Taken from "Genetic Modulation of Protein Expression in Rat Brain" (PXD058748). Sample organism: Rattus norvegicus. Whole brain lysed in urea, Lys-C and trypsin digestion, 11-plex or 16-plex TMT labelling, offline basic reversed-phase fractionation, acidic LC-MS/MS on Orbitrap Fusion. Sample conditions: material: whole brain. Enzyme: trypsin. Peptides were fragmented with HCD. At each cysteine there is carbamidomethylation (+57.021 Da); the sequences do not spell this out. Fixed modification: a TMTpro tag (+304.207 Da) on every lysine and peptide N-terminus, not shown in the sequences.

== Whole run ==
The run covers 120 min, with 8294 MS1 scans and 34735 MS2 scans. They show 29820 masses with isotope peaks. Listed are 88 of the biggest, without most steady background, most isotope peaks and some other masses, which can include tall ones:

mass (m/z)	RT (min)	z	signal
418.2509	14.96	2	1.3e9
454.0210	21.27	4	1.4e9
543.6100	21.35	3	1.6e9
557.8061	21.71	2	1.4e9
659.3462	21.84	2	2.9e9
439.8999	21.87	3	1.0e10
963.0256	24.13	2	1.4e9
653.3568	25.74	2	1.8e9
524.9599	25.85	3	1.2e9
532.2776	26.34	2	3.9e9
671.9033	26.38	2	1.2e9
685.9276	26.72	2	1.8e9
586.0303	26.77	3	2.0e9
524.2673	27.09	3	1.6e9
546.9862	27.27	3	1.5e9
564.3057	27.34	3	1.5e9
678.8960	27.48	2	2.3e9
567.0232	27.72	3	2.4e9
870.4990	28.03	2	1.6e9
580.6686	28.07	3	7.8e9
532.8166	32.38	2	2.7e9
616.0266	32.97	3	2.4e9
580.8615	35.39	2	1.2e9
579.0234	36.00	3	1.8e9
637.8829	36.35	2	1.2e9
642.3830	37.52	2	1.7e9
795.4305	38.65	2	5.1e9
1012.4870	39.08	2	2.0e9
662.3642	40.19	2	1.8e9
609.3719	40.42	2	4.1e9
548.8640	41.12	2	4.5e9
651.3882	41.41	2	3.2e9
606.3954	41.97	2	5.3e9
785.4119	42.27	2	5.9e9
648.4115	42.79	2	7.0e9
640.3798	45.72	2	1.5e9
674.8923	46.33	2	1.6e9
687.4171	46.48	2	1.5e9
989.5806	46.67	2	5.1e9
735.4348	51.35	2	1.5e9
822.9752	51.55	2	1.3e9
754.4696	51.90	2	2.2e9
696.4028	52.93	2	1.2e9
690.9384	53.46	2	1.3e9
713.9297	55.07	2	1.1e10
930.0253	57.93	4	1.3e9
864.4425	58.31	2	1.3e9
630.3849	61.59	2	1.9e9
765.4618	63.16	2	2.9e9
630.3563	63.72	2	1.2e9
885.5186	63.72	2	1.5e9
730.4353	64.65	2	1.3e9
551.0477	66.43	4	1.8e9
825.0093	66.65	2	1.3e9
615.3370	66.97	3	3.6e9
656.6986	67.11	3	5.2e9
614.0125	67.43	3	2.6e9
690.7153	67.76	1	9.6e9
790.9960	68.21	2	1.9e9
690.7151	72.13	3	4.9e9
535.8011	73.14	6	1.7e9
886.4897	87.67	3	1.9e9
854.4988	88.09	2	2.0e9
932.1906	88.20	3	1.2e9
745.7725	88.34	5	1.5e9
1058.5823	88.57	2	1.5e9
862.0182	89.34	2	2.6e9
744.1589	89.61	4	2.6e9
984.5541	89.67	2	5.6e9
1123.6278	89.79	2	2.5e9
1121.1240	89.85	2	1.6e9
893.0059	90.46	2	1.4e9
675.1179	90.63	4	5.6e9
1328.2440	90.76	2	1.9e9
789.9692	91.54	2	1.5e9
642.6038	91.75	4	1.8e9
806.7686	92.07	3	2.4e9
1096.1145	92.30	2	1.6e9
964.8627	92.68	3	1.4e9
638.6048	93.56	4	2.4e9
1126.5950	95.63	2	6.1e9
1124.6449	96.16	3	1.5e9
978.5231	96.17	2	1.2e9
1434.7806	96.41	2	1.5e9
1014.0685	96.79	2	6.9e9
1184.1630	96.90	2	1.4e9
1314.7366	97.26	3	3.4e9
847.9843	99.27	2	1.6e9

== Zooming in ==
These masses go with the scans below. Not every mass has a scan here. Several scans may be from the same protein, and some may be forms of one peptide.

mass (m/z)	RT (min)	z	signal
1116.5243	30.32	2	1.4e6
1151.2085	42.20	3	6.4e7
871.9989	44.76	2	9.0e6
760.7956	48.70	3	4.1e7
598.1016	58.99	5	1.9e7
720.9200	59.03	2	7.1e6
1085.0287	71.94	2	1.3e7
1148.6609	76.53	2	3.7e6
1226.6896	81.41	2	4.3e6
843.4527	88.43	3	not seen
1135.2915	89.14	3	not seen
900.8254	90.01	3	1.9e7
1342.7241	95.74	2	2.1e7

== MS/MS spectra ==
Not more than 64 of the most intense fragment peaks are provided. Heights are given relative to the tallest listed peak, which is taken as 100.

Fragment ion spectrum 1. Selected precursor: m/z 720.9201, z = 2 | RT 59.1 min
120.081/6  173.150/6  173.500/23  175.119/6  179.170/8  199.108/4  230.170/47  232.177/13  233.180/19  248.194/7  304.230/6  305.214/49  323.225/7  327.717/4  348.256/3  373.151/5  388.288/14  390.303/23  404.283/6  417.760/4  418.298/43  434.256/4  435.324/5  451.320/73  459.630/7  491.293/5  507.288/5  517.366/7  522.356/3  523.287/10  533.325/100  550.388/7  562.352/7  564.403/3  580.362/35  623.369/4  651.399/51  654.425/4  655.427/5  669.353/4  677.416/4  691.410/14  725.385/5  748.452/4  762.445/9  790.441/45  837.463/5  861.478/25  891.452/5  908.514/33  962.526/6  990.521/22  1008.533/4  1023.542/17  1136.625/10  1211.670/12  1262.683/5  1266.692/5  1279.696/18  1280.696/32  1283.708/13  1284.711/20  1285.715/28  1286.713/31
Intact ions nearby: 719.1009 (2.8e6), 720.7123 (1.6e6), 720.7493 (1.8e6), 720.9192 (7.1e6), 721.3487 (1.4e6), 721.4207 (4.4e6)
Putative IDs:
- WLGEAEK (confidence 70%)
- something else (confidence 30%)
Fragment assignments:
120.081/6[?]  173.150/6[?]  173.500/23[?]  175.119/6[?]  179.170/8[?]  199.108/4[?]  230.170/47[?]  232.177/13[?]  233.180/19[?]  248.194/7[?]  304.230/6[?]  305.214/49[intact tag]  323.225/7[?]  327.717/4[?]  348.256/3[?]  373.151/5[?]  388.288/14[?]  390.303/23[?]  404.283/6[?]  417.760/4[?]  418.298/43[?]  434.256/4[?]  435.324/5[?]  451.320/73[y(1)]  459.630/7[?]  491.293/5[b(1)]  507.288/5[?]  517.366/7[?]  522.356/3[?]  523.287/10[?]  533.325/100[?]  550.388/7[?]  562.352/7[y(2)-H2O]  564.403/3[?]  580.362/35[y(2)]  623.369/4[?]  651.399/51[y(3)]  654.425/4[?]  655.427/5[?]  669.353/4[?]  677.416/4[?]  691.410/14[?]  725.385/5[?]  748.452/4[?]  762.445/9[a(4)]  790.441/45[b(4)]  837.463/5[y(5)]  861.478/25[b(5)]  891.452/5[?]  908.514/33[?]  962.526/6[a(6)]  990.521/22[b(6)]  1008.533/4[?]  1023.542/17[?]  1136.625/10[?]  1211.670/12[?]  1262.683/5[?]  1266.692/5[?]  1279.696/18[?]  1280.696/32[?]  1283.708/13[?]  1284.711/20[?]  1285.715/28[?]  1286.713/31[?]

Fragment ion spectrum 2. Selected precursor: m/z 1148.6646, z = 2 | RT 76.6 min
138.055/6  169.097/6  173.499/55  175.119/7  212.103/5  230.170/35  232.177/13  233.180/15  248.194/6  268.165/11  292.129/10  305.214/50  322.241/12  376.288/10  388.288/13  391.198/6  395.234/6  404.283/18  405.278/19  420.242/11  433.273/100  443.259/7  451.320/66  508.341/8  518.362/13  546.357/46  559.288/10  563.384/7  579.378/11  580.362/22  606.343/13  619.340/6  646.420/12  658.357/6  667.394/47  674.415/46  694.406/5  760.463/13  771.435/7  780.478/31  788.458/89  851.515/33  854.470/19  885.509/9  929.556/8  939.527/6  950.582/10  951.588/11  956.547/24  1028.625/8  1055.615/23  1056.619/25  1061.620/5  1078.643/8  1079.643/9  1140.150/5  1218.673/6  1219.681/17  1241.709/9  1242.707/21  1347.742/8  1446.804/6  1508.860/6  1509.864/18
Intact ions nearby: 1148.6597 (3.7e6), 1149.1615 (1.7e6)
Putative IDs:
- QLQNPAVYQVALSEK (confidence 99%)
Fragment assignments:
138.055/6[?]  169.097/6[internal PA]  173.499/55[?]  175.119/7[?]  212.103/5[internal NP]  230.170/35[?]  232.177/13[?]  233.180/15[?]  248.194/6[?]  268.165/11[internal PAV]  292.129/10[internal YQ]  305.214/50[intact tag]  322.241/12[?]  376.288/10[?]  388.288/13[?]  391.198/6[internal VYQ]  395.234/6[?]  404.283/18[?]  405.278/19[a(1)]  420.242/11[?]  433.273/100[b(1)]  443.259/7[?]  451.320/66[y(1)]  508.341/8[?]  518.362/13[a(2)]  546.357/46[b(2)]  559.288/10[internal PAVYQ]  563.384/7[?]  579.378/11[?]  580.362/22[y(2)]  606.343/13[?]  619.340/6[?]  646.420/12[a(3)]  658.357/6[internal PAVYQV]  667.394/47[y(3)]  674.415/46[b(3)]  694.406/5[?]  760.463/13[a(4)]  771.435/7[b(4)-NH3]  780.478/31[y(4)]  788.458/89[b(4)]  851.515/33[y(5)]  854.470/19[?]  885.509/9[b(5)]  929.556/8[?]  939.527/6[b(6)-NH3]  950.582/10[y(6)]  951.588/11[y(6) 13C]  956.547/24[b(6)]  1028.625/8[?]  1055.615/23[b(7)]  1056.619/25[b(7) 13C]  1061.620/5[y(7)-NH3]  1078.643/8[y(7)]  1079.643/9[y(7) 13C]  1140.150/5[precursor-NH3++]  1218.673/6[b(8)]  1219.681/17[?]  1241.709/9[y(8)]  1242.707/21[?]  1347.742/8[?]  1446.804/6[?]  1508.860/6[y(11)]  1509.864/18[?]

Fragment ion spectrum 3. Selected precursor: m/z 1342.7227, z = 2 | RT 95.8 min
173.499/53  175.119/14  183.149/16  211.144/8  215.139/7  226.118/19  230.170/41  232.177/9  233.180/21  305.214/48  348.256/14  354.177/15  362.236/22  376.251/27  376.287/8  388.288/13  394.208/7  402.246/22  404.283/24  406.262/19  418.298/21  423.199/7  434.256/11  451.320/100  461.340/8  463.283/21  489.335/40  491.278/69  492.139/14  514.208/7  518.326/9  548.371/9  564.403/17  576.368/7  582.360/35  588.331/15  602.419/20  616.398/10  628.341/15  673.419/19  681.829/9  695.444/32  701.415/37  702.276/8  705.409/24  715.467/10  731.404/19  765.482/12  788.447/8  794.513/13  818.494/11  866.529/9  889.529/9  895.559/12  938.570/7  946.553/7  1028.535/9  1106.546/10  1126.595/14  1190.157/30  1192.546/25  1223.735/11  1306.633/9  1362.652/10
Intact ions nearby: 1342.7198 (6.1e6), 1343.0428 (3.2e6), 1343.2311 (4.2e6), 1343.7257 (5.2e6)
Putative IDs:
- GEPISCEDLGVSGALTVLMK (confidence 99%)
Fragment assignments:
173.499/53[?]  175.119/14[?]  183.149/16[?]  211.144/8[?]  215.139/7[?]  226.118/19[?]  230.170/41[?]  232.177/9[?]  233.180/21[?]  305.214/48[intact tag]  348.256/14[?]  354.177/15[?]  362.236/22[b(1)]  376.251/27[?]  376.287/8[?]  388.288/13[?]  394.208/7[?]  402.246/22[?]  404.283/24[?]  406.262/19[?]  418.298/21[?]  423.199/7[?]  434.256/11[?]  451.320/100[y(1)]  461.340/8[?]  463.283/21[a(2)]  489.335/40[?]  491.278/69[b(2)]  492.139/14[internal SCED]  514.208/7[?]  518.326/9[?]  548.371/9[?]  564.403/17[?]  576.368/7[?]  582.360/35[y(2)]  588.331/15[b(3)]  602.419/20[?]  616.398/10[?]  628.341/15[?]  673.419/19[a(4)]  681.829/9[?]  695.444/32[y(3)]  701.415/37[b(4)]  702.276/8[internal PISCED]  705.409/24[?]  715.467/10[?]  731.404/19[?]  765.482/12[?]  788.447/8[b(5)]  794.513/13[y(4)]  818.494/11[?]  866.529/9[?]  889.529/9[?]  895.559/12[y(5)]  938.570/7[?]  946.553/7[?]  1028.535/9[?]  1106.546/10[?]  1126.595/14[?]  1190.157/30[?]  1192.546/25[b(8)]  1223.735/11[y(9)]  1306.633/9[?]  1362.652/10[b(10)]

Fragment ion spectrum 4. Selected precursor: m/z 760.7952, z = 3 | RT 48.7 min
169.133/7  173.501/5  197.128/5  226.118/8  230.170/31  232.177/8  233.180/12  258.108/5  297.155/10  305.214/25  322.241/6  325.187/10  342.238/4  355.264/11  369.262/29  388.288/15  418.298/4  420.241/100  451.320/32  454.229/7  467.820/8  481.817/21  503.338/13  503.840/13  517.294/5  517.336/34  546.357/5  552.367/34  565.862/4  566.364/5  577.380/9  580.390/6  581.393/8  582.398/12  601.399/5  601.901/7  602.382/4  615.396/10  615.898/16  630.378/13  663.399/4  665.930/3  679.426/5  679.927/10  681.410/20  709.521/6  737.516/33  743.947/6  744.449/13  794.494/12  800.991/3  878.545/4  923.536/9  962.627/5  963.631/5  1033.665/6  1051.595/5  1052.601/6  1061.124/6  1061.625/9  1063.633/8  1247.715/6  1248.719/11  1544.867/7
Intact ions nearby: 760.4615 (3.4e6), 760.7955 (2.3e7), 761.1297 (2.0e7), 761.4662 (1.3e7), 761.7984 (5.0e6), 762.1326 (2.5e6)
Putative IDs:
- KPQAPVQELETK (confidence 99%)
Fragment assignments:
169.133/7[?]  173.501/5[?]  197.128/5[?]  226.118/8[?]  230.170/31[?]  232.177/8[?]  233.180/12[?]  258.108/5[?]  297.155/10[internal PQA]  305.214/25[intact tag]  322.241/6[?]  325.187/10[internal PVQ]  342.238/4[?]  355.264/11[?]  369.262/29[b(1)++]  388.288/15[?]  418.298/4[?]  420.241/100[?]  451.320/32[y(1)]  454.229/7[internal PVQE]  467.820/8[?]  481.817/21[b(3)++]  503.338/13[?]  503.840/13[?]  517.294/5[y(6)-H2O++]  517.336/34[b(4)++]  546.357/5[?]  552.367/34[y(2)]  565.862/4[b(5)++]  566.364/5[b(5)++ 13C]  577.380/9[?]  580.390/6[?]  581.393/8[?]  582.398/12[?]  601.399/5[?]  601.901/7[?]  602.382/4[?]  615.396/10[b(6)++]  615.898/16[b(6)++ 13C]  630.378/13[?]  663.399/4[y(3)-H2O]  665.930/3[?]  679.426/5[b(7)++]  679.927/10[?]  681.410/20[y(3)]  709.521/6[a(1)]  737.516/33[b(1)]  743.947/6[b(8)++]  744.449/13[?]  794.494/12[y(4)]  800.991/3[?]  878.545/4[?]  923.536/9[y(5)]  962.627/5[b(3)]  963.631/5[b(3) 13C]  1033.665/6[b(4)]  1051.595/5[y(6)]  1052.601/6[y(6) 13C]  1061.124/6[?]  1061.625/9[?]  1063.633/8[?]  1247.715/6[y(8)]  1248.719/11[?]  1544.867/7[?]

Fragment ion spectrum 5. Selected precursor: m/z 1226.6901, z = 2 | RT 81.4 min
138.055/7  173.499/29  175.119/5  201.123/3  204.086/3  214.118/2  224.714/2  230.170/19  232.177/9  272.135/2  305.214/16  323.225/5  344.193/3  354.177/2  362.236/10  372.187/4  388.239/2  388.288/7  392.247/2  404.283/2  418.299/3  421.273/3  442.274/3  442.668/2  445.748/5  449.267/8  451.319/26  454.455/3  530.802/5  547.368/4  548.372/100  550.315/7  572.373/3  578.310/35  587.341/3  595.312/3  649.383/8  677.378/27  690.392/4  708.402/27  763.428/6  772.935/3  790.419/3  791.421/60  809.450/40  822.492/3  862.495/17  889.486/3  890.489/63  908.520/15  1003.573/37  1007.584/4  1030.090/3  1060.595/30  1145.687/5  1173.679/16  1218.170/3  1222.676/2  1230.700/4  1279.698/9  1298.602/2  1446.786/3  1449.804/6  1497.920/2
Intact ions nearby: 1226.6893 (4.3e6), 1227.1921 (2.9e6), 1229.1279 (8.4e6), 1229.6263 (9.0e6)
Putative IDs:
- GSEVNVIGIGTNVVTCPK (confidence 99%)
Fragment assignments:
138.055/7[?]  173.499/29[?]  175.119/5[?]  201.123/3[internal VT]  204.086/3[?]  214.118/2[internal VN]  224.714/2[?]  230.170/19[?]  232.177/9[?]  272.135/2[?]  305.214/16[intact tag]  323.225/5[?]  344.193/3[?]  354.177/2[?]  362.236/10[b(1)]  372.187/4[internal GTNV]  388.239/2[?]  388.288/7[?]  392.247/2[?]  404.283/2[?]  418.299/3[?]  421.273/3[a(2)]  442.274/3[?]  442.668/2[?]  445.748/5[?]  449.267/8[b(2)]  451.319/26[y(1)]  454.455/3[?]  530.802/5[?]  547.368/4[?]  548.372/100[y(2)]  550.315/7[a(3)]  572.373/3[?]  578.310/35[b(3)]  587.341/3[?]  595.312/3[?]  649.383/8[a(4)]  677.378/27[b(4)]  690.392/4[y(3)-H2O]  708.402/27[y(3)]  763.428/6[a(5)]  772.935/3[y(12)-H2O++]  790.419/3[?]  791.421/60[b(5)]  809.450/40[y(4)]  822.492/3[?]  862.495/17[a(6)]  889.486/3[?]  890.489/63[b(6)]  908.520/15[y(5)]  1003.573/37[b(7)]  1007.584/4[y(6)]  1030.090/3[?]  1060.595/30[b(8)]  1145.687/5[a(9)]  1173.679/16[b(9)]  1218.170/3[precursor-NH3++]  1222.676/2[y(8)]  1230.700/4[b(10)]  1279.698/9[y(9)]  1298.602/2[?]  1446.786/3[?]  1449.804/6[y(11)]  1497.920/2[?]

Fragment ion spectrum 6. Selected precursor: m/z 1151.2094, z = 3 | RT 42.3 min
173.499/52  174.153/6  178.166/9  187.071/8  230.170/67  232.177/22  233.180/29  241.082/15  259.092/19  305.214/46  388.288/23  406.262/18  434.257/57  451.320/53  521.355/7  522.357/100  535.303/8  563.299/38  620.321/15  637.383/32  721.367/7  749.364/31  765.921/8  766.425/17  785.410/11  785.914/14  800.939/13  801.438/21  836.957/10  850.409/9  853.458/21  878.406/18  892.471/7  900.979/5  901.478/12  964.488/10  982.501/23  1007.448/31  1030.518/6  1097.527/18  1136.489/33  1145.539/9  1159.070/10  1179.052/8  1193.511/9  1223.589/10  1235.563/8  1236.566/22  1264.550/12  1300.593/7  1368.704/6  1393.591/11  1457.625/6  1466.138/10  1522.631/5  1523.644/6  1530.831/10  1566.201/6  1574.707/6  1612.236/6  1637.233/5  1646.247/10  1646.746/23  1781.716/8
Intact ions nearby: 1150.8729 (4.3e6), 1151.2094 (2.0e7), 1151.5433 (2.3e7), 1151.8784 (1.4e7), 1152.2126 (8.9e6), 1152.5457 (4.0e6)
Putative IDs:
- EEGEEEEGAEEEEAAKDESEDAK (confidence 99%)
Fragment assignments:
173.499/52[?]  174.153/6[?]  178.166/9[?]  187.071/8[internal EG]  230.170/67[?]  232.177/22[?]  233.180/29[?]  241.082/15[internal EE-H2O]  259.092/19[internal EE]  305.214/46[intact tag]  388.288/23[?]  406.262/18[a(1)]  434.257/57[b(1)]  451.320/53[y(1)]  521.355/7[?]  522.357/100[y(2)]  535.303/8[a(2)]  563.299/38[b(2)]  620.321/15[b(3)]  637.383/32[y(3)]  721.367/7[a(4)]  749.364/31[b(4)]  765.921/8[?]  766.425/17[y(4)]  785.410/11[?]  785.914/14[?]  800.939/13[y(9)++]  801.438/21[y(9)++ 13C]  836.957/10[?]  850.409/9[a(5)]  853.458/21[y(5)]  878.406/18[b(5)]  892.471/7[y(11)-NH3++]  900.979/5[y(11)++]  901.478/12[?]  964.488/10[y(6)-H2O]  982.501/23[y(6)]  1007.448/31[b(6)]  1030.518/6[?]  1097.527/18[y(7)]  1136.489/33[b(7)]  1145.539/9[precursor-NH3+++]  1159.070/10[?]  1179.052/8[?]  1193.511/9[b(8)]  1223.589/10[?]  1235.563/8[b(17)++]  1236.566/22[?]  1264.550/12[b(9)]  1300.593/7[?]  1368.704/6[?]  1393.591/11[b(10)]  1457.625/6[?]  1466.138/10[?]  1522.631/5[b(11)]  1523.644/6[b(11) 13C]  1530.831/10[?]  1566.201/6[?]  1574.707/6[?]  1612.236/6[?]  1637.233/5[?]  1646.247/10[?]  1646.746/23[?]  1781.716/8[?]

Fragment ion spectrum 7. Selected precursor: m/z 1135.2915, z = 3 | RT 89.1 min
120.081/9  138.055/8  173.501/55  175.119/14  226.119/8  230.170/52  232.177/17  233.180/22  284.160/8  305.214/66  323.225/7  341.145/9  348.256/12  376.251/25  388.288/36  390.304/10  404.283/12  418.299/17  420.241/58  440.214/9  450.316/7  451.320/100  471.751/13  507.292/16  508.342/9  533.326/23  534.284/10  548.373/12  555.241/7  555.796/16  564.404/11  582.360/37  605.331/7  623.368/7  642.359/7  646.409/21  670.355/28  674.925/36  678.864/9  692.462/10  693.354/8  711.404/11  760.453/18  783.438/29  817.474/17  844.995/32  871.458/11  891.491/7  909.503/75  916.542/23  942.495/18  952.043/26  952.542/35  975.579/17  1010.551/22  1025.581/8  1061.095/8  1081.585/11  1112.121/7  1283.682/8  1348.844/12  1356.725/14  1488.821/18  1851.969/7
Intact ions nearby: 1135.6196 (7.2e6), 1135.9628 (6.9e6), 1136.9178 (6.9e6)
Putative IDs:
- DLLNGVKPQDVDFATTATPTEMK (confidence 99%)
Fragment assignments:
120.081/9[immonium F]  138.055/8[?]  173.501/55[?]  175.119/14[?]  226.119/8[internal PQ]  230.170/52[?]  232.177/17[?]  233.180/22[?]  284.160/8[?]  305.214/66[intact tag]  323.225/7[?]  341.145/9[internal PQD]  348.256/12[?]  376.251/25[?]  388.288/36[?]  390.304/10[?]  404.283/12[?]  418.299/17[?]  420.241/58[b(1)]  440.214/9[internal PQDV]  450.316/7[?]  451.320/100[y(1)]  471.751/13[?]  507.292/16[?]  508.342/9[?]  533.326/23[b(2)]  534.284/10[?]  548.373/12[?]  555.241/7[internal PQDVD]  555.796/16[?]  564.404/11[?]  582.360/37[y(2)]  605.331/7[?]  623.368/7[?]  642.359/7[?]  646.409/21[b(3)]  670.355/28[?]  674.925/36[b(7)++]  678.864/9[?]  692.462/10[?]  693.354/8[?]  711.404/11[y(3)]  760.453/18[b(4)]  783.438/29[?]  817.474/17[b(5)]  844.995/32[b(10)++]  871.458/11[?]  891.491/7[y(5)-H2O]  909.503/75[y(5)]  916.542/23[b(6)]  942.495/18[?]  952.043/26[b(12)++]  952.542/35[b(12)++ 13C]  975.579/17[?]  1010.551/22[y(6)]  1025.581/8[b(13)++]  1061.095/8[b(14)++]  1081.585/11[y(7)]  1112.121/7[?]  1283.682/8[y(9)]  1348.844/12[b(7)]  1356.725/14[?]  1488.821/18[?]  1851.969/7[?]
Another precursor seems to contribute: AMYLPDTLSPADQLK, 2+, precursor 1136.13. Ions: b(2) 507.292, y(2) 564.404, b(3) 670.355, y(3) 692.462, b(4) 783.438, y(6) 975.579, y(11) 1488.821

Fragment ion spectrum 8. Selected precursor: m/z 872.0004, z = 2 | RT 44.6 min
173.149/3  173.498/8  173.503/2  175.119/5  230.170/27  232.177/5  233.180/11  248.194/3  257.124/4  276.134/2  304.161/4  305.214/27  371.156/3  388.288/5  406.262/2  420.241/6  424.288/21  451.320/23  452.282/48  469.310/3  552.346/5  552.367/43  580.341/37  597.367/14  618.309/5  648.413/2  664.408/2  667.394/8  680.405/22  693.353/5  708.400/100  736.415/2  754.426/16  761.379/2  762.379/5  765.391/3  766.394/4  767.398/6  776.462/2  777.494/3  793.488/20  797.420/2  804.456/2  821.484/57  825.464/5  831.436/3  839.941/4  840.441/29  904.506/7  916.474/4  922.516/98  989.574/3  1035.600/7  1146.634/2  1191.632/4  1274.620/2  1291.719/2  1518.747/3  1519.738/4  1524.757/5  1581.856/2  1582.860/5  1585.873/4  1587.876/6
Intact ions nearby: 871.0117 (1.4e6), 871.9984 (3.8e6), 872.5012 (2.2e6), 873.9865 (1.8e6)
Putative IDs:
- FQQIPASDTK (confidence 99%)
Fragment assignments:
173.149/3[?]  173.498/8[?]  173.503/2[?]  175.119/5[?]  230.170/27[?]  232.177/5[?]  233.180/11[?]  248.194/3[?]  257.124/4[internal QQ]  276.134/2[?]  304.161/4[?]  305.214/27[intact tag]  371.156/3[internal PASD]  388.288/5[?]  406.262/2[?]  420.241/6[?]  424.288/21[a(1)]  451.320/23[y(1)]  452.282/48[b(1)]  469.310/3[?]  552.346/5[a(2)]  552.367/43[y(2)]  580.341/37[b(2)]  597.367/14[?]  618.309/5[?]  648.413/2[?]  664.408/2[?]  667.394/8[y(3)]  680.405/22[a(3)]  693.353/5[?]  708.400/100[b(3)]  736.415/2[y(4)-H2O]  754.426/16[y(4)]  761.379/2[?]  762.379/5[?]  765.391/3[?]  766.394/4[?]  767.398/6[?]  776.462/2[?]  777.494/3[?]  793.488/20[a(4)]  797.420/2[?]  804.456/2[b(4)-NH3]  821.484/57[b(4)]  825.464/5[y(5)]  831.436/3[?]  839.941/4[?]  840.441/29[?]  904.506/7[y(6)-H2O]  916.474/4[?]  922.516/98[y(6)]  989.574/3[b(6)]  1035.600/7[y(7)]  1146.634/2[y(8)-NH3]  1191.632/4[b(8)]  1274.620/2[?]  1291.719/2[y(9)]  1518.747/3[?]  1519.738/4[?]  1524.757/5[?]  1581.856/2[?]  1582.860/5[?]  1585.873/4[?]  1587.876/6[?]

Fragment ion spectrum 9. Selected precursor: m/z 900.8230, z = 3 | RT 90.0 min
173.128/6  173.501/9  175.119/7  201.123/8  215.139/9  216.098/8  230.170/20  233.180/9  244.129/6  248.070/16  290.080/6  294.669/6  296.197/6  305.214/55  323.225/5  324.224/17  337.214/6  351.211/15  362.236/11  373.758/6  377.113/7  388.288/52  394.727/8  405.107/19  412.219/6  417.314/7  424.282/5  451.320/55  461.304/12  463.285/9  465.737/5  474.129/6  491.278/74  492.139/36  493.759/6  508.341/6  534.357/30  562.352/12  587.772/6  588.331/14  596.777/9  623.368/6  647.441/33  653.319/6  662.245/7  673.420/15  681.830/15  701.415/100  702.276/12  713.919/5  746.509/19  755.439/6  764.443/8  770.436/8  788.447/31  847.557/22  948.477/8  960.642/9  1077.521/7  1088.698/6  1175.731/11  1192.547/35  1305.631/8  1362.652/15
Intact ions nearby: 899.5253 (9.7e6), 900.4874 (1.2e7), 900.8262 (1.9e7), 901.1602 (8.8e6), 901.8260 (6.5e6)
Compared with scan 3, the neutral mass is about 16.02 Da heavier. Recurring here: that scan's b(1), b(2), b(3), b(4), b(5), b(8), b(10) and y(1).
Putative IDs:
- GEPISCEDLGVSGALTVLM(+15.99)K (confidence 99%)
Fragment assignments:
173.128/6[?]  173.501/9[?]  175.119/7[?]  201.123/8[?]  215.139/9[?]  216.098/8[internal SGA]  230.170/20[?]  233.180/9[?]  244.129/6[internal GVS]  248.070/16[?]  290.080/6[?]  294.669/6[?]  296.197/6[?]  305.214/55[intact tag]  323.225/5[?]  324.224/17[?]  337.214/6[?]  351.211/15[?]  362.236/11[b(1)]  373.758/6[?]  377.113/7[internal SCE]  388.288/52[?]  394.727/8[?]  405.107/19[internal CED]  412.219/6[?]  417.314/7[?]  424.282/5[?]  451.320/55[y(1)]  461.304/12[?]  463.285/9[a(2)]  465.737/5[?]  474.129/6[?]  491.278/74[b(2)]  492.139/36[internal SCED]  493.759/6[?]  508.341/6[?]  534.357/30[y(2)-CH4SO]  562.352/12[?]  587.772/6[?]  588.331/14[b(3)]  596.777/9[?]  623.368/6[?]  647.441/33[y(3)-CH4SO]  653.319/6[?]  662.245/7[?]  673.420/15[a(4)]  681.830/15[?]  701.415/100[b(4)]  702.276/12[internal PISCED]  713.919/5[?]  746.509/19[y(4)-CH4SO]  755.439/6[?]  764.443/8[?]  770.436/8[b(5)-H2O]  788.447/31[b(5)]  847.557/22[y(5)-CH4SO]  948.477/8[b(6)]  960.642/9[y(6)-CH4SO]  1077.521/7[b(7)]  1088.698/6[y(8)-CH4SO]  1175.731/11[y(9)-CH4SO]  1192.547/35[b(8)]  1305.631/8[b(9)]  1362.652/15[b(10)]

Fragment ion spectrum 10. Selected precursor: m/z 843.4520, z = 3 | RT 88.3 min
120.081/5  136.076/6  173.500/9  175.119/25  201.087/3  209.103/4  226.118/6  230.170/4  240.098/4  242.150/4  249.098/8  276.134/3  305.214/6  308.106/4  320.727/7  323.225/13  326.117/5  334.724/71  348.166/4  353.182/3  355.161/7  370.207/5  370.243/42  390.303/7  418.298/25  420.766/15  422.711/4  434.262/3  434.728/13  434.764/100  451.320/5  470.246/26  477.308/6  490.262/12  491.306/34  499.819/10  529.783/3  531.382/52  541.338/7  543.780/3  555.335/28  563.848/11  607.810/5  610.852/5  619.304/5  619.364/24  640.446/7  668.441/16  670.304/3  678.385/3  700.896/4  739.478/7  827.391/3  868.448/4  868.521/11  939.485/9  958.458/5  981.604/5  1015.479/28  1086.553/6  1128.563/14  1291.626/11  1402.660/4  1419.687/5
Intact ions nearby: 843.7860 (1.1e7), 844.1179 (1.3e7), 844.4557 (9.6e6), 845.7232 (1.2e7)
Putative IDs:
- ILHAELQQYLGNPQESLDR (confidence 99%)
Fragment assignments:
120.081/5[?]  136.076/6[immonium Y]  173.500/9[?]  175.119/25[y(1)]  201.087/3[internal AE]  209.103/4[internal HA]  226.118/6[internal PQ]  230.170/4[?]  240.098/4[?]  242.150/4[internal LQ]  249.098/8[?]  276.134/3[?]  305.214/6[intact tag]  308.106/4[?]  320.727/7[?]  323.225/13[?]  326.117/5[?]  334.724/71[b(3)++]  348.166/4[?]  353.182/3[?]  355.161/7[internal PQE]  370.207/5[internal LQQ]  370.243/42[b(4)++]  390.303/7[a(1)]  418.298/25[b(1)]  420.766/15[?]  422.711/4[y(7)++]  434.262/3[?]  434.728/13[?]  434.764/100[b(5)++]  451.320/5[?]  470.246/26[?]  477.308/6[?]  490.262/12[y(4)]  491.306/34[b(6)++]  499.819/10[?]  529.783/3[?]  531.382/52[b(2)]  541.338/7[?]  543.780/3[?]  555.335/28[b(7)++]  563.848/11[?]  607.810/5[?]  610.852/5[b(8)-NH3++]  619.304/5[y(5)]  619.364/24[b(8)++]  640.446/7[a(3)]  668.441/16[b(3)]  670.304/3[internal PQESLD]  678.385/3[?]  700.896/4[b(9)++]  739.478/7[b(4)]  827.391/3[y(7)-NH3]  868.448/4[?]  868.521/11[b(5)]  939.485/9[?]  958.458/5[y(8)]  981.604/5[b(6)]  1015.479/28[y(9)]  1086.553/6[?]  1128.563/14[y(10)]  1291.626/11[y(11)]  1402.660/4[y(12)-NH3]  1419.687/5[y(12)]

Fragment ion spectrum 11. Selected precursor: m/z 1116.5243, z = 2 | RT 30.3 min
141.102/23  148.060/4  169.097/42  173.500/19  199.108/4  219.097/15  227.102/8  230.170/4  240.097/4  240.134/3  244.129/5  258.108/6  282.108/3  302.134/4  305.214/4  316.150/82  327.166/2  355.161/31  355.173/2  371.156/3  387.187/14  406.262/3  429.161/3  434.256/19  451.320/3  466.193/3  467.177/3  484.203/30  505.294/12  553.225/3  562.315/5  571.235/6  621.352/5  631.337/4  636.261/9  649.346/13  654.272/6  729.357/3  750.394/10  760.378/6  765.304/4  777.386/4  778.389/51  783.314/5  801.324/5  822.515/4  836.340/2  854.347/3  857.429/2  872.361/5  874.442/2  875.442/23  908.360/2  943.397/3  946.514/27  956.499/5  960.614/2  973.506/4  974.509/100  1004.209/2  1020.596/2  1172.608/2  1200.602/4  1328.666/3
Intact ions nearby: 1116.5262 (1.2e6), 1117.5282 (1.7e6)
Putative IDs:
- EAGSEPVPEQESTEAAPAE (confidence 99%)
Fragment assignments:
141.102/23[internal AP-CO]  148.060/4[y(1)]  169.097/42[internal AP]  173.500/19[?]  199.108/4[internal EP-CO]  219.097/15[y(2)]  227.102/8[internal EP]  230.170/4[?]  240.097/4[internal EQ-H2O]  240.134/3[internal AAP]  244.129/5[?]  258.108/6[internal EQ]  282.108/3[?]  302.134/4[internal TEA]  305.214/4[intact tag]  316.150/82[y(3)]  327.166/2[?]  355.161/31[internal PEQ]  355.173/2[?]  371.156/3[internal GSEP]  387.187/14[y(4)]  406.262/3[a(1)]  429.161/3[?]  434.256/19[b(1)]  451.320/3[?]  466.193/3[?]  467.177/3[?]  484.203/30[internal PEQE]  505.294/12[b(2)]  553.225/3[?]  562.315/5[b(3)]  571.235/6[internal PEQES]  621.352/5[a(4)]  631.337/4[b(4)-H2O]  636.261/9[?]  649.346/13[b(4)]  654.272/6[?]  729.357/3[?]  750.394/10[a(5)]  760.378/6[b(5)-H2O]  765.304/4[?]  777.386/4[?]  778.389/51[b(5)]  783.314/5[?]  801.324/5[?]  822.515/4[?]  836.340/2[?]  854.347/3[?]  857.429/2[b(6)-H2O]  872.361/5[?]  874.442/2[?]  875.442/23[b(6)]  908.360/2[?]  943.397/3[?]  946.514/27[a(7)]  956.499/5[b(7)-H2O]  960.614/2[?]  973.506/4[?]  974.509/100[b(7)]  1004.209/2[?]  1020.596/2[?]  1172.608/2[a(9)]  1200.602/4[b(9)]  1328.666/3[b(10)]

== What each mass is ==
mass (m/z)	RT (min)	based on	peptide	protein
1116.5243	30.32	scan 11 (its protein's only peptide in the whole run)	EAGSEPVPEQESTEAAPAE	Fip1l1 (rests on one peptide)
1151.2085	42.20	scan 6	EEGEEEEGAEEEEAAKDESEDAK	Nefl
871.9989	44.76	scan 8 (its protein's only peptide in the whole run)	FQQIPASDTK	Rgs14 (rests on one peptide)
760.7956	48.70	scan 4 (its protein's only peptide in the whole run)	KPQAPVQELETK	Slc29a2 (rests on one peptide)
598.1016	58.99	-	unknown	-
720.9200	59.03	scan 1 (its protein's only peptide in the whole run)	WLGEAEK (uncertain)	Fign, if the peptide is right (rests on one peptide)
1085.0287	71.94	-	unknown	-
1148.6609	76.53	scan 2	QLQNPAVYQVALSEK	Naprt
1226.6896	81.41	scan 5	GSEVNVIGIGTNVVTCPK	Naprt
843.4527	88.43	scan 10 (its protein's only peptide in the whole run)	ILHAELQQYLGNPQESLDR	Trappc12 (rests on one peptide)
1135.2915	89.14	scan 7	DLLNGVKPQDVDFATTATPTEMK	Trnt1
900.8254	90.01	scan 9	GEPISCEDLGVSGALTVLM(+15.99)K	Mthfd1
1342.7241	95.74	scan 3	GEPISCEDLGVSGALTVLMK	Mthfd1

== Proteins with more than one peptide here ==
- Scans 2 and 5: 2 peptides of Nicotinate phosphoribosyltransferase (Naprt, Q6XQN1). These scans cover residues 370-387 and 510-524 of its 538 residues.